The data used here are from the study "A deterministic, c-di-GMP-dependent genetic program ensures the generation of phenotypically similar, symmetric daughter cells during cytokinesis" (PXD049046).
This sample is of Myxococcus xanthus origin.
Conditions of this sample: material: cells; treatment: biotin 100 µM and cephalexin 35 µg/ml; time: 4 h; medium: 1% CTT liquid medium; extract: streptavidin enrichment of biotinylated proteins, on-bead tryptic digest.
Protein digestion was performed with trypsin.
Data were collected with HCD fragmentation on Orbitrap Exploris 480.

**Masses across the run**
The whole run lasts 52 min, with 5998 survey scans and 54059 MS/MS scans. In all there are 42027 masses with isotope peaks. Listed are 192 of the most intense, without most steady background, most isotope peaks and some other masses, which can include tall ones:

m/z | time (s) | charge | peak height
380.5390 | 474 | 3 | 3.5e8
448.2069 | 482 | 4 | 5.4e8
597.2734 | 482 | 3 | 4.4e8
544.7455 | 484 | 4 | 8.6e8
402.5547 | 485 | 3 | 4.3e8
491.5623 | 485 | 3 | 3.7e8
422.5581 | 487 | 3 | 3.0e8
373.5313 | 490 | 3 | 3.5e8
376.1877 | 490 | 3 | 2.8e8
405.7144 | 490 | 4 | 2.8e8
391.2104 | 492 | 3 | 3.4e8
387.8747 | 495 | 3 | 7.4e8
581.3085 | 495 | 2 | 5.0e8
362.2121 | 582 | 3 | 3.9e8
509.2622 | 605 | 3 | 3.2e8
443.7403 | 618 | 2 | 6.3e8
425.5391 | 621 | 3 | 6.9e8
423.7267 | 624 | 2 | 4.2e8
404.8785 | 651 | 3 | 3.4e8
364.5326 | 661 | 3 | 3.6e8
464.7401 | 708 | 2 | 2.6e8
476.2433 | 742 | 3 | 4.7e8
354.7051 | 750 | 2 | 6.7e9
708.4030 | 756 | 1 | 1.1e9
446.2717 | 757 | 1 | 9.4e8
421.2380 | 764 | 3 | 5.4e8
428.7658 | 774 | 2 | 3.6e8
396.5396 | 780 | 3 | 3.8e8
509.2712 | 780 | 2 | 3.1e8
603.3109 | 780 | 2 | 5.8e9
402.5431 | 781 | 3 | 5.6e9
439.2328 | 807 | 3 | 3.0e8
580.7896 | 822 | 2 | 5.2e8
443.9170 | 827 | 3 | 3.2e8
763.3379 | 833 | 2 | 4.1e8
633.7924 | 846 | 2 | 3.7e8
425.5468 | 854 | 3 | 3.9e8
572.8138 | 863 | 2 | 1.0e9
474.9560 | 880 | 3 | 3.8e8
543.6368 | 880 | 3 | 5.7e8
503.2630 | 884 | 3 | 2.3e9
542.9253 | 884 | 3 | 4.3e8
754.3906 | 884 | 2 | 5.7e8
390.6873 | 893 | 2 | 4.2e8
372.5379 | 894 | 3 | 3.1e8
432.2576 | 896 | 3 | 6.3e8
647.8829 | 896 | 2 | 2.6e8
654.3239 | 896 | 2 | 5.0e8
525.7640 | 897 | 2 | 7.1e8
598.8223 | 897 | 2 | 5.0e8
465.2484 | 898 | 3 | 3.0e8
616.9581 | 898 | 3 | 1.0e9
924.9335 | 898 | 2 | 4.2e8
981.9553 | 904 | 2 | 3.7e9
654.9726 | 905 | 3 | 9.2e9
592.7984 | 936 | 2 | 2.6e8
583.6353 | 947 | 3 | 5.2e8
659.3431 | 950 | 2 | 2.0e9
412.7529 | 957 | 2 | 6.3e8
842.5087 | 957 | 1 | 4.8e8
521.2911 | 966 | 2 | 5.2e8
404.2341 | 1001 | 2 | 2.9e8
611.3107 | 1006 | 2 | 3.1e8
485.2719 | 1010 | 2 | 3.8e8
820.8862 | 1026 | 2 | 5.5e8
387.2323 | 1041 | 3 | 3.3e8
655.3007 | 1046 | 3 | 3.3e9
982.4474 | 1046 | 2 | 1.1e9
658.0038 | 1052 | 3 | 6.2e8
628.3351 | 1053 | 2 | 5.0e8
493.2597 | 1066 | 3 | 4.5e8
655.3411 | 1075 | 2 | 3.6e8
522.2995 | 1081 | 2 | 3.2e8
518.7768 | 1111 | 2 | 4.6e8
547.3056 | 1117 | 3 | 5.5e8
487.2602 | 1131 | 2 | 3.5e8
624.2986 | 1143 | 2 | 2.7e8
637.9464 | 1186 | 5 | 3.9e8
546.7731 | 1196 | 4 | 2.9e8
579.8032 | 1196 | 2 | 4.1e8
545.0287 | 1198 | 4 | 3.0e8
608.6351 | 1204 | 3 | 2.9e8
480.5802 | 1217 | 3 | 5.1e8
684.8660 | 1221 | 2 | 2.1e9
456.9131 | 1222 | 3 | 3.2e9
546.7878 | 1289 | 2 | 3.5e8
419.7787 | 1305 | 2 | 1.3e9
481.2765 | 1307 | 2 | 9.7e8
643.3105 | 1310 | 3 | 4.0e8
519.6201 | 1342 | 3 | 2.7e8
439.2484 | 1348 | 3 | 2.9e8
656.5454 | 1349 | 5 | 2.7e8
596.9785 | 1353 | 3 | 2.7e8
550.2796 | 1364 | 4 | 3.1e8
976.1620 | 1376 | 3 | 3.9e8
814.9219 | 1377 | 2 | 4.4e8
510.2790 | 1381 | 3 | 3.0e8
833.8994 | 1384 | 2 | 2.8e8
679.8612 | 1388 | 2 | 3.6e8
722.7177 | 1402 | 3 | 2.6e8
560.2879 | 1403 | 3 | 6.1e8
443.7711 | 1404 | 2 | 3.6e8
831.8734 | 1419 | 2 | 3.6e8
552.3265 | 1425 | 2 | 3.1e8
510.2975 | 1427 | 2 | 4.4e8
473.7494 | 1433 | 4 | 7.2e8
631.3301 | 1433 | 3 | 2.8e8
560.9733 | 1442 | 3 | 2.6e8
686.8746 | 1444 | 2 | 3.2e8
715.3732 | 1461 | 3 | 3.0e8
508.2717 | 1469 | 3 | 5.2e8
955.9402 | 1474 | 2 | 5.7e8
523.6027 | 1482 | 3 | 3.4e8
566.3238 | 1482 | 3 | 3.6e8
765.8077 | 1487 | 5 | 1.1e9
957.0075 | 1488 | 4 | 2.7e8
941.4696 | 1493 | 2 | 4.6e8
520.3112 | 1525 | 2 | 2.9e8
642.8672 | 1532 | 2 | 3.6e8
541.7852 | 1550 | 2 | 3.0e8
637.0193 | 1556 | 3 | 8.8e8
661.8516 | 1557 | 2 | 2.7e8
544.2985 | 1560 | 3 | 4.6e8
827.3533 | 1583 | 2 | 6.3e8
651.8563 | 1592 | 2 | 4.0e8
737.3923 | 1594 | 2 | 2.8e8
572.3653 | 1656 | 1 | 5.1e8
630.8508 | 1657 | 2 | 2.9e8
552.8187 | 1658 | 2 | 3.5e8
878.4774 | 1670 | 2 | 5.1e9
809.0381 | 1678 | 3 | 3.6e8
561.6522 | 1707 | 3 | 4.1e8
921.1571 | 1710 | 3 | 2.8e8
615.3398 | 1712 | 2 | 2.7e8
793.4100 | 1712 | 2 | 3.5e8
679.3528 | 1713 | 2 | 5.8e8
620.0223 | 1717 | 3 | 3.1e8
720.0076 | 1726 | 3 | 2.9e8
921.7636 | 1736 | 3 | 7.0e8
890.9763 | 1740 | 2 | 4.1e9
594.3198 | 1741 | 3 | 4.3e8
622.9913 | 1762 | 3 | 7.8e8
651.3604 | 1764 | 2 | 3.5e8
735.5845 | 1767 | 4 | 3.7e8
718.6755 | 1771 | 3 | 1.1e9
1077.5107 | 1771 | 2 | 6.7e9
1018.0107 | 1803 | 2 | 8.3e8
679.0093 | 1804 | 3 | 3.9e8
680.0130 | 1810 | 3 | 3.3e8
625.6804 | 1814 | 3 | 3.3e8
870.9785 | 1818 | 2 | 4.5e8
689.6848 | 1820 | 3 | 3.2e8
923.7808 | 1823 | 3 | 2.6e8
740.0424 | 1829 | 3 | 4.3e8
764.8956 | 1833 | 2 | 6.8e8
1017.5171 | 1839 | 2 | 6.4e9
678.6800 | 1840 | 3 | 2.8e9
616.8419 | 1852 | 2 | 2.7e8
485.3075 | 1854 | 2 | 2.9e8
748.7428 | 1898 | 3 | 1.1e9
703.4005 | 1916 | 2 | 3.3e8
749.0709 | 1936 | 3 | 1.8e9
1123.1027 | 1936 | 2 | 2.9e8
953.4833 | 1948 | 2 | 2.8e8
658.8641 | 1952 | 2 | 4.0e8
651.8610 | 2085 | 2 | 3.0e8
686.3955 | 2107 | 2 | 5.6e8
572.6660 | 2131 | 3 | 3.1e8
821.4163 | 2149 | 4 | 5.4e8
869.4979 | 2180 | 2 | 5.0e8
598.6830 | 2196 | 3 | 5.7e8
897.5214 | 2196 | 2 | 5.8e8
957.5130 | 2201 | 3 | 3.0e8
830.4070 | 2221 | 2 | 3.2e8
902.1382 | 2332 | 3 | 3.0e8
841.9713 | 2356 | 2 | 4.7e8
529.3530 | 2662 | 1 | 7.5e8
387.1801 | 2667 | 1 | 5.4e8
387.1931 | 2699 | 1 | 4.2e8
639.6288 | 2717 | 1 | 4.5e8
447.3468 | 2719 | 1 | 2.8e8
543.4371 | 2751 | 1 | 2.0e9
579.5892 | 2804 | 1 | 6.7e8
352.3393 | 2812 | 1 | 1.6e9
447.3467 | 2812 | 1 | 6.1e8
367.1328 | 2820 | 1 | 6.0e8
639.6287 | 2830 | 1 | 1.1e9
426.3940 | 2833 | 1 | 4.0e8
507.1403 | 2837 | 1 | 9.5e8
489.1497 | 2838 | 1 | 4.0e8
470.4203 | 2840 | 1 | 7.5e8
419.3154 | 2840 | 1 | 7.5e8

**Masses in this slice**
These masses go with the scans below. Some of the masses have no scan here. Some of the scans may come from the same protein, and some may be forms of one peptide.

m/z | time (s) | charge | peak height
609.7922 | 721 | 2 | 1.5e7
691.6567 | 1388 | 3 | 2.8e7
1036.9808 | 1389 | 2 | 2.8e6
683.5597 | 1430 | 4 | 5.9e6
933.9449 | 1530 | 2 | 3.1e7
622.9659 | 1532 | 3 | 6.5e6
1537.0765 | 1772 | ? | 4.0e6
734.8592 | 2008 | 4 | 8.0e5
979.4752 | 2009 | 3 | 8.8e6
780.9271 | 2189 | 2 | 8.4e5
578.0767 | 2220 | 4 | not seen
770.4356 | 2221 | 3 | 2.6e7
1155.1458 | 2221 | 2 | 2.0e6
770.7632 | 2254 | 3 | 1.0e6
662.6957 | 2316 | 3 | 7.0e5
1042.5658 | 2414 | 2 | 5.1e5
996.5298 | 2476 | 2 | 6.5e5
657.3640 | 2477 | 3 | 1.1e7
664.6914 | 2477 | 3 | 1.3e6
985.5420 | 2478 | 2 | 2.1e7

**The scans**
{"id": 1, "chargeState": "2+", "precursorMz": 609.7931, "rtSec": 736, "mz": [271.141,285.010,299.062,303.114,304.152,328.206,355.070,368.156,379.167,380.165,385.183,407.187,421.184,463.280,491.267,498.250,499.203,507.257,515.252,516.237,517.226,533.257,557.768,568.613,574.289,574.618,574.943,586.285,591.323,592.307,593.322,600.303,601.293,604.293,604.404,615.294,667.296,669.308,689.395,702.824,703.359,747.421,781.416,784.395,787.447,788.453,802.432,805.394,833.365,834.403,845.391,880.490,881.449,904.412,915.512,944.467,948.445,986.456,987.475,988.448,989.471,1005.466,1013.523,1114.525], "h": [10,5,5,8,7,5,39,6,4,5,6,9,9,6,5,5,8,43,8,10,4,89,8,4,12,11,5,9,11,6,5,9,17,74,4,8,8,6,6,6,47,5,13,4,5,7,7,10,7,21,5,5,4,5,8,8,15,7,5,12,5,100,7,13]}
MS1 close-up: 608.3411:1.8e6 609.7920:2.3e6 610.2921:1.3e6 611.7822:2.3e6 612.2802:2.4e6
Fragment annotation: 533.257 is y5, 604.293 is y6 +A, 703.359 is y7 +V, 834.403 is y8 +M, 948.445 is y9 +N, 1005.466 is y10 +G, 271.141 is b3 +NVG, 385.183 is b4 +N, 615.294 is b6 +MV, 586.285 is y6-H2O, 988.448 is y10-NH3, 368.156 is b4-NH3, 669.308 is b7-NH3, 303.114 is internal-GNM
Peptide: NVGNMVAPSDSK (prob. 0.99)
Source protein: carbonic anhydrase (cynT, Q1D328)

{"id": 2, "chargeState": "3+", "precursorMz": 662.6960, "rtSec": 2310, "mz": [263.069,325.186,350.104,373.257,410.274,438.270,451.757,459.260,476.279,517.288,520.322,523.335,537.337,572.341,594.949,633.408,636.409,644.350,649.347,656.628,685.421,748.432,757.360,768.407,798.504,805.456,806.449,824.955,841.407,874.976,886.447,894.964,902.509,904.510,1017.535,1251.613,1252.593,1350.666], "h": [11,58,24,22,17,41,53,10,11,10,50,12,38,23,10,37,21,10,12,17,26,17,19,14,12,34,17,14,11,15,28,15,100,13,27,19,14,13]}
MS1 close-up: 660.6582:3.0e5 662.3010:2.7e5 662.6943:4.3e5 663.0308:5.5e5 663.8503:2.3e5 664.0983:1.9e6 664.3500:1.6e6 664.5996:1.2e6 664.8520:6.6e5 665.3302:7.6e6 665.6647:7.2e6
Fragment annotation: 373.257 is y3 +VVR, 520.322 is y4 +F, 633.408 is y5 +L, 748.432 is y6 +D, 805.456 is y7 +G, 902.509 is y8 +P, 451.757 is y8^2, 1017.535 is y9 +D, 1251.613 is y11 +SM(+15.99), 1350.666 is y12 +V, 636.409 is b6, 263.069 is internal-M(+15.99)D, 325.186 is internal-PNL, 350.104 is internal-SM(+15.99)D, 438.270 is internal-PNLL, 537.337 is internal-PNLLV
Peptide: VVPNLLVSM(+15.99)DPGDLFVVR (prob. 0.99)
Source protein: carbonic anhydrase (cynT, Q1D328)

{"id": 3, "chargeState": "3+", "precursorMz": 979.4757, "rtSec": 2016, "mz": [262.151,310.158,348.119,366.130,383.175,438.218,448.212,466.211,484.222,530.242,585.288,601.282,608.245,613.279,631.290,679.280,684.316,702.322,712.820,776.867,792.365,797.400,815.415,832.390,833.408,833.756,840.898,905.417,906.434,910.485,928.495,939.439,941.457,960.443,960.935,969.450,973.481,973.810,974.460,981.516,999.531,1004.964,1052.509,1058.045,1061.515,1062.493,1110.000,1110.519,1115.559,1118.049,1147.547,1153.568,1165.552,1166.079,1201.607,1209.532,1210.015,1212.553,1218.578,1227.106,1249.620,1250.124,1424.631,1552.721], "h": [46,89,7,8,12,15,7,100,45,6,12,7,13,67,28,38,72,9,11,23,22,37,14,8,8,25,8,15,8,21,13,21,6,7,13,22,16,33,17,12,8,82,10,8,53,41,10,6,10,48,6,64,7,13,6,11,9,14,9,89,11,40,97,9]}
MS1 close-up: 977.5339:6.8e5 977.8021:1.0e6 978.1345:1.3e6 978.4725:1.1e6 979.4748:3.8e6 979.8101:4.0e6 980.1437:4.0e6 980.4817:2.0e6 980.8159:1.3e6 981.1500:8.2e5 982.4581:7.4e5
Fragment annotation: 262.151 is y2 +SR, 448.212 is y4 +AD, 608.245 is y5 +C(+57.02), 679.280 is y6 +A, 792.365 is y7 +I, 939.439 is y8 +F, 1052.509 is y9 +L, 1212.553 is y10 +C(+57.02), 1424.631 is y12 +PD, 712.820 is y12^2, 1552.721 is y13 +K, 776.867 is y13^2, 840.898 is y14^2 +Q, 905.417 is y15^2 +E, 969.450 is y16^2 +Q, 1004.964 is y17^2 +A, 1061.515 is y18^2 +L, 1118.049 is y19^2 +L, 1153.568 is y20^2 +A, 1227.106 is y21^2 +F, 484.222 is b2 +EK(+226.08), 631.290 is b3 +F, 702.322 is b4 +A, 815.415 is b5 +L, 928.495 is b6 +L, 999.531 is b7 +A, 832.390 is y14-NH3^2, 960.443 is y16-H2O^2, 960.935 is y16-NH3^2, 1218.578 is y21-NH3^2, 466.211 is b2-H2O, 613.279 is b3-H2O, 684.316 is b4-H2O, 797.400 is b5-H2O, 910.485 is b6-H2O, 981.516 is b7-H2O, 973.481 is precursor-H2O^3, 973.810 is precursor-NH3^3
Peptide: EK(+226.08)FALLAQEQKPDC(+57.02)LFIAC(+57.02)ADSR (prob. 0.90)
Source protein: carbonic anhydrase (cynT, Q1D328)

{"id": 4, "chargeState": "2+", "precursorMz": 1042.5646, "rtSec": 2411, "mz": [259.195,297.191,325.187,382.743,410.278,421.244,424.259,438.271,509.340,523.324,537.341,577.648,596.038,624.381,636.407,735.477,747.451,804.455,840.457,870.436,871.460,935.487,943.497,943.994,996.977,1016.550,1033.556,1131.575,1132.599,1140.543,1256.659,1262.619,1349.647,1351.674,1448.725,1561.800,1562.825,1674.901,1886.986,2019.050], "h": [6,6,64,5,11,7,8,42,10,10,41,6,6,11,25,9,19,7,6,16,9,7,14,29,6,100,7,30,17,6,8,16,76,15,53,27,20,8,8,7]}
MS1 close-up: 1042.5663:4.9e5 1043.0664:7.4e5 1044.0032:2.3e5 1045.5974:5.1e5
Relative to scan 2, the neutral mass is about 98.05 Da heavier. Shared peaks include that scan's b6. Moved by the same mass: scan 2's y11 to 1349.647 (y12 here), y12 to 1448.725 (y13 here).
Fragment annotation: 747.451 is y6, 1016.550 is y9 +PGD, 1131.575 is y10 +D, 1262.619 is y11 +M, 1349.647 is y12 +S, 1448.725 is y13 +V, 1561.800 is y14 +L, 1674.901 is y15 +L, 943.497 is y17^2 +PN, 523.324 is b5, 636.407 is b6 +L, 735.477 is b7 +V, 1033.556 is precursor-H2O^2, 325.187 is internal-PNL, 438.271 is internal-PNLL, 537.341 is internal-PNLLV, 943.994 is y17^2 iso1
Peptide: VVPNLLVSMDPGDLFVVRN (prob. 0.99)
Source protein: carbonic anhydrase (cynT, Q1D328)

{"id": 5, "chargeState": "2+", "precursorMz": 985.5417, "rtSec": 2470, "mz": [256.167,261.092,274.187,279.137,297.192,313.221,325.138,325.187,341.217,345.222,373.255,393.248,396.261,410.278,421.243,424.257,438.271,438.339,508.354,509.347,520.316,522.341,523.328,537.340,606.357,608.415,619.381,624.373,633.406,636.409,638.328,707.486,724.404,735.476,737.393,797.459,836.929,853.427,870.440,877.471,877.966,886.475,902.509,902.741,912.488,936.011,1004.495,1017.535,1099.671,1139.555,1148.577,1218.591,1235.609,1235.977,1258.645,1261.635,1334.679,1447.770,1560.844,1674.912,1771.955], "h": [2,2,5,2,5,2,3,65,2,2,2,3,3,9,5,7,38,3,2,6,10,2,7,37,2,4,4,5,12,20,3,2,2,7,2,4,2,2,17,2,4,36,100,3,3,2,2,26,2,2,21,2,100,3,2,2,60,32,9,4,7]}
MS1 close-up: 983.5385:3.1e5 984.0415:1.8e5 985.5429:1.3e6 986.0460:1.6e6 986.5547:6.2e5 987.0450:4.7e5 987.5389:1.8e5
Compared with scan 2, the neutral mass is about 16.00 Da lighter. Recurring here: scan 2's b6, y3, y4, y5, y8 and y9. Moved by the same mass: that scan's y11 to 1235.609, y12 to 1334.679.
Fragment annotation: 274.187 is y2 +VR, 373.255 is y3 +V, 520.316 is y4 +F, 633.406 is y5 +L, 902.509 is y8 +PGD, 1017.535 is y9 +D, 1148.577 is y10 +M, 1235.609 is y11 +S, 1334.679 is y12 +V, 1447.770 is y13 +L, 1560.844 is y14 +L, 1771.955 is y16 +PN, 886.475 is y16^2, 936.011 is y17^2 +V, 523.328 is b5, 636.409 is b6 +L, 735.476 is b7 +V, 1218.591 is y11-NH3, 877.471 is y16-H2O^2, 877.966 is y16-NH3^2, 619.381 is b6-NH3, 608.415 is a6, 707.486 is a7, 325.187 is internal-PNL, 341.217 is internal-NLL, 424.257 is internal-VPNL, 438.271 is internal-PNLL, 537.340 is internal-PNLLV, 624.373 is internal-PNLLVS
Peptide: VVPNLLVSMDPGDLFVVR (prob. 0.99)
Source protein: carbonic anhydrase (cynT, Q1D328)

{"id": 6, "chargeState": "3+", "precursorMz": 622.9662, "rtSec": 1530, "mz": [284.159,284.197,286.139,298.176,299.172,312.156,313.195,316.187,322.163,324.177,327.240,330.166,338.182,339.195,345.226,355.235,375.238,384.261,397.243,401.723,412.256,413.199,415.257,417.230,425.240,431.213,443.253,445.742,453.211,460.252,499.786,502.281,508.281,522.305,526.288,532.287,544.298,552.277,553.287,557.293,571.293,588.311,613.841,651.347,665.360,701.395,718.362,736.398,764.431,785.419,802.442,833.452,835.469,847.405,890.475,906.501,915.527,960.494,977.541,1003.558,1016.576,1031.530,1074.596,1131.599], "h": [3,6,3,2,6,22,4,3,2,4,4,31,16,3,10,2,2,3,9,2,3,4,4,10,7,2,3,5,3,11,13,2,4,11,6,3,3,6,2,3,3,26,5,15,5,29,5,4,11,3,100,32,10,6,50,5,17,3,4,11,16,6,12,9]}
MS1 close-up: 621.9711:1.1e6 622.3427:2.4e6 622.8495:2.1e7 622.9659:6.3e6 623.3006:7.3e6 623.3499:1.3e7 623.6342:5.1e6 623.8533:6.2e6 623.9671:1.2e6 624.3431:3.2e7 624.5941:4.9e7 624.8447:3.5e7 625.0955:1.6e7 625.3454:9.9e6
Fragment annotation: 375.238 is y3 +SLR, 522.305 is y4 +F, 651.347 is y5 +E, 764.431 is y6 +L, 835.469 is y7 +A, 906.501 is y8 +A, 977.541 is y9 +A, 588.311 is y11-H2O^2
Peptide: GQSTGDQSEAAALEFSLR (prob. 0.90)
Source protein: carbonic anhydrase (cynT, Q1D328)
Likely co-fragmented peptide: LDTITLQDLGR, charge 2, m/z 622.85; its peaks: 330.166 is b3, 345.226 is y3, 443.253 is b4, 460.252 is y4, 544.298 is b5, 701.395 is y6, 802.442 is y7, 915.527 is y8, 1016.576 is y9, 1131.599 is y10

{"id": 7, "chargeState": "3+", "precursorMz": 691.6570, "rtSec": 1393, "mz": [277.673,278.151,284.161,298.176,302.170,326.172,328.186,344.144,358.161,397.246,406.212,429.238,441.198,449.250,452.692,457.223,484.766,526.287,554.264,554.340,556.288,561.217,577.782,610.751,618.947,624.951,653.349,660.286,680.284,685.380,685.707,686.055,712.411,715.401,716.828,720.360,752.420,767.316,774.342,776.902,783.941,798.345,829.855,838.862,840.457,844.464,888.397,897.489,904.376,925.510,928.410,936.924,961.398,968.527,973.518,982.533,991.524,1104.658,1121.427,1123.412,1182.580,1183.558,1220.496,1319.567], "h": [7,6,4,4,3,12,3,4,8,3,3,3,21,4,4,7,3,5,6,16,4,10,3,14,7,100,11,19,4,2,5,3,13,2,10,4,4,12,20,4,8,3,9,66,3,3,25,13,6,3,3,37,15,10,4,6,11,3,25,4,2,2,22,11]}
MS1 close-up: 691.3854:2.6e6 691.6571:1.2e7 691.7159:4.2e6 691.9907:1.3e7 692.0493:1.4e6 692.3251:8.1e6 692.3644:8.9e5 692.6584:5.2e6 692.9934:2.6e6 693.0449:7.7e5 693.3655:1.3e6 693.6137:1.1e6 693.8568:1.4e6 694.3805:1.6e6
Fragment annotation: 278.151 is y2 +MK, 406.212 is y4 +GA, 680.284 is y6 +NC(+57.02), 767.316 is y7 +S, 904.376 is y8 +H, 452.692 is y8^2, 961.398 is y9 +G, 1121.427 is y10 +C(+57.02), 561.217 is y10^2, 1220.496 is y11 +V, 610.751 is y11^2, 1319.567 is y12 +V, 660.286 is y12^2, 716.828 is y13^2 +I, 774.342 is y14^2 +D, 838.862 is y15^2 +E, 888.397 is y16^2 +V, 936.924 is y17^2 +P, 624.951 is y17^3, 298.176 is b3 +SLP, 397.246 is b4 +V, 526.287 is b5 +E, 829.855 is y15-H2O^2, 928.410 is y17-NH3^2, 326.172 is internal-PVE, 328.186 is internal-DIV, 344.144 is internal-VED, 358.161 is internal-EDI, 441.198 is internal-PVED, 653.349 is internal-PVEDIV
Peptide: SLPVEDIVVC(+57.02)GHSNC(+57.02)GAMK (prob. 0.99)
Source protein: carbonic anhydrase (cynT, Q1D328)
Likely co-fragmented peptide: EFTKPIAGFIAGQSAPPGKR, charge 3, m/z 691.38; its peaks: 554.340 is y5, 712.411 is y7, 897.489 is y9, 968.527 is y10, 991.524 is b9

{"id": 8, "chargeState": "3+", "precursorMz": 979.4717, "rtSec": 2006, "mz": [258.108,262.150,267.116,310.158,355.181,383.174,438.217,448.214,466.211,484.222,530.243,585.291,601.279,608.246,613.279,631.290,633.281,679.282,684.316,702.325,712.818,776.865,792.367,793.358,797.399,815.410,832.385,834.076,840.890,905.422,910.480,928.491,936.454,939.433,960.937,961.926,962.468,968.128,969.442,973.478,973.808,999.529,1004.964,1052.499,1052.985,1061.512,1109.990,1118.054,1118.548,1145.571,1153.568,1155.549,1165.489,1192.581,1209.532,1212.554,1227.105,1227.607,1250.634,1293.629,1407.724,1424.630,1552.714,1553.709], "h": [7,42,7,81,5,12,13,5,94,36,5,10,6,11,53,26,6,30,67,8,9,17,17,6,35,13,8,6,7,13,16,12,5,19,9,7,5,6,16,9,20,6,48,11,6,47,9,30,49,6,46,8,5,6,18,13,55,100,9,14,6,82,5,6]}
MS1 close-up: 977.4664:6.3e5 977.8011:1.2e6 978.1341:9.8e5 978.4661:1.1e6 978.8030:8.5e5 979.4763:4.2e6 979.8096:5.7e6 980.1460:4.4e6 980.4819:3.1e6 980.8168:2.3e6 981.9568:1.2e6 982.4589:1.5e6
Same precursor as scan 3 and at about the same time. Shared peaks include scan 3's y14^2, y15^2, y16^2, y17^2, y18^2, y19^2, y20^2 and y21^2.
Fragment annotation: 262.150 is y2 +SR, 448.214 is y4 +AD, 608.246 is y5 +C(+57.02), 679.282 is y6 +A, 792.367 is y7 +I, 939.433 is y8 +F, 1212.554 is y10 +C(+57.02)L, 1424.630 is y12 +PD, 712.818 is y12^2, 1552.714 is y13 +K, 776.865 is y13^2, 840.890 is y14^2 +Q, 905.422 is y15^2 +E, 969.442 is y16^2 +Q, 1004.964 is y17^2 +A, 1061.512 is y18^2 +L, 1118.054 is y19^2 +L, 1153.568 is y20^2 +A, 1227.105 is y21^2 +F, 936.454 is y22^3 +K(+226.08), 484.222 is b2 +EK(+226.08), 631.290 is b3 +F, 702.325 is b4 +A, 815.410 is b5 +L, 928.491 is b6 +L, 999.529 is b7 +A, 832.385 is y14-NH3^2, 960.937 is y16-NH3^2, 1052.985 is y18-NH3^2, 466.211 is b2-H2O, 613.279 is b3-H2O, 684.316 is b4-H2O, 797.399 is b5-H2O, 910.480 is b6-H2O, 973.478 is precursor-H2O^3, 973.808 is precursor-NH3^3, 258.108 is internal-QE, 1118.548 is y19^2 iso1, 1227.607 is y21^2 iso1, 1553.709 is y13 iso1
Peptide: EK(+226.08)FALLAQEQKPDC(+57.02)LFIAC(+57.02)ADSR (prob. 0.90)
Source protein: carbonic anhydrase (cynT, Q1D328)

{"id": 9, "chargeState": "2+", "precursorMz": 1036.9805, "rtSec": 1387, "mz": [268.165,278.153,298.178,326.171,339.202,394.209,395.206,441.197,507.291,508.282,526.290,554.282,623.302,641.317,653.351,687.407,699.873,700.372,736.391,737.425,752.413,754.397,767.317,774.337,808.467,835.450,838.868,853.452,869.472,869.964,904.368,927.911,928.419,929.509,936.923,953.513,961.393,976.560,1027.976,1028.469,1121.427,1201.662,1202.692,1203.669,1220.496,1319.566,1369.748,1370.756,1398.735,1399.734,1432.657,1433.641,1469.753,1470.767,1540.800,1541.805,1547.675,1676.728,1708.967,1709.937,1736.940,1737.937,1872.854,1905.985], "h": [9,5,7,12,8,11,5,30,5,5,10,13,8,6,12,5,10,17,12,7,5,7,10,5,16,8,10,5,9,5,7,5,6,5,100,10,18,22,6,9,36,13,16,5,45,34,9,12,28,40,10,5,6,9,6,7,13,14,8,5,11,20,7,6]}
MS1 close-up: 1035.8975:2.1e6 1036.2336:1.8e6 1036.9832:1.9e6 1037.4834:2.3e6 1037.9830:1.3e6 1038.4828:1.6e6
The same neutral mass as scan 7, in a different charge state and at about the same time. Recurring here: scan 7's y8, y9, y10, y11, y12, y14^2, y15^2 and y17^2.
Fragment annotation: 278.153 is y2 +MK, 767.317 is y7, 904.368 is y8 +H, 961.393 is y9 +G, 1121.427 is y10 +C(+57.02), 1220.496 is y11 +V, 1319.566 is y12 +V, 1432.657 is y13 +I, 1547.675 is y14 +D, 774.337 is y14^2, 1676.728 is y15 +E, 838.868 is y15^2, 1872.854 is y17 +PV, 936.923 is y17^2, 298.178 is b3 +SLP, 526.290 is b5 +VE, 641.317 is b6 +D, 754.397 is b7 +I, 853.452 is b8 +V, 927.911 is y17-H2O^2, 928.419 is y17-NH3^2, 508.282 is b5-H2O, 623.302 is b6-H2O, 736.391 is b7-H2O, 835.450 is b8-H2O, 1027.976 is precursor-H2O^2, 1028.469 is precursor-NH3^2, 326.171 is internal-PVE, 441.197 is internal-PVED, 554.282 is internal-PVEDI, 653.351 is internal-PVEDIV
Peptide: SLPVEDIVVC(+57.02)GHSNC(+57.02)GAMK (prob. 0.99)
Source protein: carbonic anhydrase (cynT, Q1D328)

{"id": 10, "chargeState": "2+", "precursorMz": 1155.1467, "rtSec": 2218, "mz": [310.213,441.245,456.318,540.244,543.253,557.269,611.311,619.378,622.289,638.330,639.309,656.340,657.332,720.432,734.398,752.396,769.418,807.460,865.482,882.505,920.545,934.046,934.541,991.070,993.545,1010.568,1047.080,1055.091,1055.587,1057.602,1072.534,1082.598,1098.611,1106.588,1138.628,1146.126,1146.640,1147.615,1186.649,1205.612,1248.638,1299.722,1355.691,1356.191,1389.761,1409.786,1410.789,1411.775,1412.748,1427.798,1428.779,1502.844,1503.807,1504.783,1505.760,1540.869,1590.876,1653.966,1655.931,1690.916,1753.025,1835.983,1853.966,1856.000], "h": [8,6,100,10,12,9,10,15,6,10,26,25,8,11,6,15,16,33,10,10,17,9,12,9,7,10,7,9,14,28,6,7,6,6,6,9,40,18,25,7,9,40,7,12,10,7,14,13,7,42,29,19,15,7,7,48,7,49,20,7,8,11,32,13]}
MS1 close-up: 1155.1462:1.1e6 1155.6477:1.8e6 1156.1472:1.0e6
Fragment annotation: 456.318 is y4, 619.378 is y5 +Y, 720.432 is y6 +T, 807.460 is y7 +S, 920.545 is y8 +I, 1057.602 is y9 +H, 1186.649 is y10 +E, 1299.722 is y11 +L, 1427.798 is y12 +Q, 1540.869 is y13 +L, 1653.966 is y14 +L, 1753.025 is y15 +V, 934.046 is y16^2 +N, 991.070 is y17^2 +N, 1055.091 is y18^2 +Q, 1098.611 is y19^2 +S, 557.269 is b5, 656.340 is b6 +V, 769.418 is b7 +L, 882.505 is b8 +L, 1010.568 is b9 +Q, 1389.761 is b12 +LEH, 1502.844 is b13 +I, 1690.916 is b15 +ST, 1853.966 is b16 +Y, 1409.786 is y12-H2O, 1410.789 is y12-NH3, 540.244 is b5-NH3, 638.330 is b6-H2O, 639.309 is b6-NH3, 752.396 is b7-NH3, 865.482 is b8-NH3, 993.545 is b9-NH3, 1835.983 is b16-H2O, 1146.126 is precursor-H2O^2, 1146.640 is precursor-NH3^2, 310.213 is internal-PLV, 441.245 is internal-NNVL, 934.541 is y16^2 iso1, 1055.587 is y18^2 iso1
Peptide: LSQNNVLLQLEHISTYPLVK (prob. 0.99)
Source protein: carbonic anhydrase (cynT, Q1D328)

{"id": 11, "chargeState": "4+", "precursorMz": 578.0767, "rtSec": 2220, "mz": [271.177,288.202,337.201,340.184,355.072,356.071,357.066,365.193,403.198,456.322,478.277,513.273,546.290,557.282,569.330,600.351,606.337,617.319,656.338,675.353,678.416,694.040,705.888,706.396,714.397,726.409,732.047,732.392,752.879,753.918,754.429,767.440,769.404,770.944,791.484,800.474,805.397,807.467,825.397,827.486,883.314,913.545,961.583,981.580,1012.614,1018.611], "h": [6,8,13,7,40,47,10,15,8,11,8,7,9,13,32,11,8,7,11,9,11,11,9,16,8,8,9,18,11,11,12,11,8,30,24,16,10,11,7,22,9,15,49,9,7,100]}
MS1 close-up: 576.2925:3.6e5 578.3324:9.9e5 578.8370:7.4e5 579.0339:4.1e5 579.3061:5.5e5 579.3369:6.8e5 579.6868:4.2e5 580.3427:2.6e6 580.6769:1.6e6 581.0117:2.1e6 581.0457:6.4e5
Same neutral mass as scan 10, at another charge and at about the same time. The peaks in common include that scan's b6, y4 and y7.
Fragment annotation: 456.322 is y4, 807.467 is y7 +STY, 714.397 is y12^2, 770.944 is y13^2 +L, 827.486 is y14^2 +L, 656.338 is b6, 705.888 is y12-NH3^2, 706.396 is y12-NH3^2 iso1
Peptide: LSQNNVLLQLEHISTYPLVK (prob. 0.90)
Source protein: carbonic anhydrase (cynT, Q1D328)
Likely co-fragmented peptide: HGGILQYVLR, charge 2, m/z 578.33; its peaks: 288.202 is y2, 365.193 is b4, 478.277 is b5, 606.337 is b6, 769.404 is b7, 791.484 is y6, 961.583 is y8, 1018.611 is y9

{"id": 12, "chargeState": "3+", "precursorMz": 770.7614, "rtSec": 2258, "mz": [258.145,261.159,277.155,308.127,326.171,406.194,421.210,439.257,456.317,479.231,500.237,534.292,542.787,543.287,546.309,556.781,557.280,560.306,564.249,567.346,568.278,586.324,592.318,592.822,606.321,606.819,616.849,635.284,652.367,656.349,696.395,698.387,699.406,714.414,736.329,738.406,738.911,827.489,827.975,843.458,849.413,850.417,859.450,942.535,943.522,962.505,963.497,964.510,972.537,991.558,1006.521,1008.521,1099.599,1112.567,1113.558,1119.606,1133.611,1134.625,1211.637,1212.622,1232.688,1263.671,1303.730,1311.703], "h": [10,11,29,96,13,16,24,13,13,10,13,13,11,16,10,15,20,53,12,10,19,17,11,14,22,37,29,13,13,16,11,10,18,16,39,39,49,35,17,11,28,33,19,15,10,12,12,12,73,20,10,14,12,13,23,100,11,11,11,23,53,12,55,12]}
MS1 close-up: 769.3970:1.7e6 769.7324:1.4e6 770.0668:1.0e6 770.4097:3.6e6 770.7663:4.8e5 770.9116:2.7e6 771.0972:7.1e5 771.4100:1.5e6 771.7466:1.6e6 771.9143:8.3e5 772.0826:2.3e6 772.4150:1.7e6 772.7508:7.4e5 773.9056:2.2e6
Fragment annotation: no ion series assigned
Peptide: unassigned

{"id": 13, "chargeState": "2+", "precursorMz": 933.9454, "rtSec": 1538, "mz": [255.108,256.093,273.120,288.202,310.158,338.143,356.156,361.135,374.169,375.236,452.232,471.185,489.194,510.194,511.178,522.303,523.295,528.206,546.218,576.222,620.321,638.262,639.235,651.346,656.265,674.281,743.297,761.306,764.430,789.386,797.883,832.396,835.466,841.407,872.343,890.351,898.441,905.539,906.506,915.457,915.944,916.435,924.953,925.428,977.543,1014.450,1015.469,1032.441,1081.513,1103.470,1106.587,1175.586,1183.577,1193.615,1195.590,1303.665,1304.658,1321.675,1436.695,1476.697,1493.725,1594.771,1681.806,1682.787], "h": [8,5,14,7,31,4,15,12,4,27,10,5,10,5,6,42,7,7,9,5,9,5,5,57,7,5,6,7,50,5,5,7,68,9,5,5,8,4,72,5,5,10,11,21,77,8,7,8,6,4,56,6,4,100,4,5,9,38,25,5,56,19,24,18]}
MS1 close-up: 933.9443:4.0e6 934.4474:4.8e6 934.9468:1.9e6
Same neutral mass as scan 6, at another charge and at about the same time. Recurring here: scan 6's y3, y4, y5, y6, y7, y8 and y9.
Fragment annotation: 288.202 is y2 +LR, 375.236 is y3 +S, 522.303 is y4 +F, 651.346 is y5 +E, 764.430 is y6 +L, 835.466 is y7 +A, 906.506 is y8 +A, 977.543 is y9 +A, 1106.587 is y10 +E, 1193.615 is y11 +S, 1321.675 is y12 +Q, 1436.695 is y13 +D, 1493.725 is y14 +G, 1594.771 is y15 +T, 797.883 is y15^2, 1681.806 is y16 +S, 841.407 is y16^2, 273.120 is b3 +GQS, 374.169 is b4 +T, 546.218 is b6 +GD, 674.281 is b7 +Q, 761.306 is b8 +S, 890.351 is b9 +E, 1103.470 is b12 +AAA, 1303.665 is y12-H2O, 1304.658 is y12-NH3, 1476.697 is y14-NH3, 832.396 is y16-H2O^2, 255.108 is b3-H2O, 256.093 is b3-NH3, 356.156 is b4-H2O, 528.206 is b6-H2O, 656.265 is b7-H2O, 743.297 is b8-H2O, 872.343 is b9-H2O, 925.428 is precursor-NH3^2, 361.135 is internal-STGD
Peptide: GQSTGDQSEAAALEFSLR (prob. 0.99)
Source protein: carbonic anhydrase (cynT, Q1D328)

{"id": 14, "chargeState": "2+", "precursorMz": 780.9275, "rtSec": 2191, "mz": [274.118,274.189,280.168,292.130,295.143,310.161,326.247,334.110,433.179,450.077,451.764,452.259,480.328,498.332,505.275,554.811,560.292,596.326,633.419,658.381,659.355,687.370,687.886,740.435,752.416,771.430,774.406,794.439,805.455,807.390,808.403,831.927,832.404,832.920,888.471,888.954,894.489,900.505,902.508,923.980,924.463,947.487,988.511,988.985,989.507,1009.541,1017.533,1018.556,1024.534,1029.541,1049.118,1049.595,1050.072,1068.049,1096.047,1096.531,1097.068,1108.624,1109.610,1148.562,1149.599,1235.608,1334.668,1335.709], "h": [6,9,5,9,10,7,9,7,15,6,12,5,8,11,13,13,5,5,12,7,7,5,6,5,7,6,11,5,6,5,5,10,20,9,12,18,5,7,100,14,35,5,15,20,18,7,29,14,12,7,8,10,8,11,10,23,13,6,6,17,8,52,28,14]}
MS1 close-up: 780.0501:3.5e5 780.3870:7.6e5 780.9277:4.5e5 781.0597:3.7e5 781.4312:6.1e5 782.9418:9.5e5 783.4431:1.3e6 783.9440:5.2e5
Compared with scan 5, this peptide measures about 409.23 Da lighter. Shared peaks include that scan's y2, y5, y8, y9, y10, y11 and y12. Moved by the same mass: scan 5's b7 to 326.247 (b3 here).
Fragment annotation: 274.189 is y2 +VR, 633.419 is y5 +LFV, 805.455 is y7 +GD, 902.508 is y8 +P, 451.764 is y8^2, 1017.533 is y9 +D, 1148.562 is y10 +M, 1235.608 is y11 +S, 1334.668 is y12 +V, 326.247 is b3 +LLV, 659.355 is b6 +SMD
Peptide: LLVSMDPGDLFVVR (prob. 0.99)
Source protein: carbonic anhydrase (cynT, Q1D328)

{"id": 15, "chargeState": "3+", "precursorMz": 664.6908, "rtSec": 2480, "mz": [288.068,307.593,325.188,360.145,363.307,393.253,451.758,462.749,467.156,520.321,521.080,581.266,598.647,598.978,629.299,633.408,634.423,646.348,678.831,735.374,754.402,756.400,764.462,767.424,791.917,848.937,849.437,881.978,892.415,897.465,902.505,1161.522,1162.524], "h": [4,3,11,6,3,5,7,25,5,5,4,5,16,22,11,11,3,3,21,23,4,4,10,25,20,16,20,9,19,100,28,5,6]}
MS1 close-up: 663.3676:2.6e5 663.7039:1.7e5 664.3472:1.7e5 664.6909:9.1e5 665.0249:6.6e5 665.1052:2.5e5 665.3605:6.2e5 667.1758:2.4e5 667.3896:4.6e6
Compared with scan 5, this peptide measures about 21.98 Da heavier. The peaks in common include that scan's y4, y5 and y8. Moved by the same mass, divided by the ion's charge: that scan's y16^2 to 897.465.
Fragment annotation: 520.321 is y4, 633.408 is y5 +L, 902.505 is y8 +PGD, 451.758 is y8^2, 629.299 is y11^2 +SMD(+21.98), 678.831 is y12^2 +V, 735.374 is y13^2 +L, 791.917 is y14^2 +L, 848.937 is y15^2 +N, 897.465 is y16^2 +P, 598.647 is y16^3, 325.188 is internal-PNL, 598.978 is y16^3 iso1, 849.437 is y15^2 iso1
Peptide: VVPNLLVSMDPGDLFVVR with a sodium ion in place of a proton (+21.982 Da); the site is not settled (prob. 0.90)
Source protein: carbonic anhydrase (cynT, Q1D328)

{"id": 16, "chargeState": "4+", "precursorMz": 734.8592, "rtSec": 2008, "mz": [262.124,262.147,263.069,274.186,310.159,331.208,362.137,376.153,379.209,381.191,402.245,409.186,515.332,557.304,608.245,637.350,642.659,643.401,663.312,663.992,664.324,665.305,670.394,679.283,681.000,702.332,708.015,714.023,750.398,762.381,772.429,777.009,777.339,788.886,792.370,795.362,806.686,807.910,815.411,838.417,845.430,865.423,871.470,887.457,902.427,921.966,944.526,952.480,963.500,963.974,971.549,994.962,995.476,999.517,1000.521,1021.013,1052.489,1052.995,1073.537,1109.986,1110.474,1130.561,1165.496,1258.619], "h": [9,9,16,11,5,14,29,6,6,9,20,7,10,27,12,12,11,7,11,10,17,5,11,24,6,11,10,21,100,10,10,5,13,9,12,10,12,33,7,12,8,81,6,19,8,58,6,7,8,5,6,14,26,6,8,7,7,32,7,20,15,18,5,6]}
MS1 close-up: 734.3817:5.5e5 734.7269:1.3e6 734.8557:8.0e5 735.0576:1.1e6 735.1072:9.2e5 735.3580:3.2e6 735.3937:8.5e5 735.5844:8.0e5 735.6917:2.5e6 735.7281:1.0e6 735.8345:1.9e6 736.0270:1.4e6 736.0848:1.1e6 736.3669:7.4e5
Fragment annotation: 262.147 is y2 +SR, 608.245 is y5 +C(+57.02)AD, 679.283 is y6 +A, 792.370 is y7 +I, 708.015 is y18^3, 702.332 is b4, 815.411 is b5 +L, 999.517 is b7 +LA, 1052.489 is y18-H2O^2, 1052.995 is y18-NH3^2
Peptide: EK(+226.08)FALLAQEQKPDC(+57.02)LFIAC(+57.02)ADSR (prob. 0.35); alternatively something unlisted (prob. 0.65)
Source protein: carbonic anhydrase (cynT, Q1D328), if the peptide is right

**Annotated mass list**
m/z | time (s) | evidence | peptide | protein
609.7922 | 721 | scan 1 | NVGNMVAPSDSK | cynT
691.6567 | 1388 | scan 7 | SLPVEDIVVC(+57.02)GHSNC(+57.02)GAMK | cynT
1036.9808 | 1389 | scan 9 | SLPVEDIVVC(+57.02)GHSNC(+57.02)GAMK | cynT
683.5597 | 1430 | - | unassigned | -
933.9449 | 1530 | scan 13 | GQSTGDQSEAAALEFSLR | cynT
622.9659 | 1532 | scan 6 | GQSTGDQSEAAALEFSLR | cynT
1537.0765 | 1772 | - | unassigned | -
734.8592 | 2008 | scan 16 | EK(+226.08)FALLAQEQKPDC(+57.02)LFIAC(+57.02)ADSR (only a guess) | cynT, if the peptide is right
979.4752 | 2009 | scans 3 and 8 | EK(+226.08)FALLAQEQKPDC(+57.02)LFIAC(+57.02)ADSR | cynT
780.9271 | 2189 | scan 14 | LLVSMDPGDLFVVR | cynT
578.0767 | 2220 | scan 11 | LSQNNVLLQLEHISTYPLVK | cynT
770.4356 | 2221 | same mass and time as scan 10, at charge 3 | LSQNNVLLQLEHISTYPLVK | cynT
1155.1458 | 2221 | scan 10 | LSQNNVLLQLEHISTYPLVK | cynT
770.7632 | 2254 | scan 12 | unassigned | -
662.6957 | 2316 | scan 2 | VVPNLLVSM(+15.99)DPGDLFVVR | cynT
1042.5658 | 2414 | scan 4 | VVPNLLVSMDPGDLFVVRN | cynT
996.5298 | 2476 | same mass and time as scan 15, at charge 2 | VVPNLLVSMDPGDLFVVR with a sodium ion in place of a proton (+21.982 Da) (unlocalised) | cynT
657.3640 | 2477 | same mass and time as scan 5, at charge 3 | VVPNLLVSMDPGDLFVVR | cynT
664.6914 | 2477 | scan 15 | VVPNLLVSMDPGDLFVVR with a sodium ion in place of a proton (+21.982 Da); the site is not settled | cynT
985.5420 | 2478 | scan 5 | VVPNLLVSMDPGDLFVVR | cynT

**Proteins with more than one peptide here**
- Scans 1, 2, 3, 4, 5, 6, 7, 8, 9, 10, 11, 13, 14 and 15: 8 peptides of carbonic anhydrase (cynT, Q1D328). These scans cover residues 21-110 and 154-173 of its 246 residues. Scan 16 may belong here too.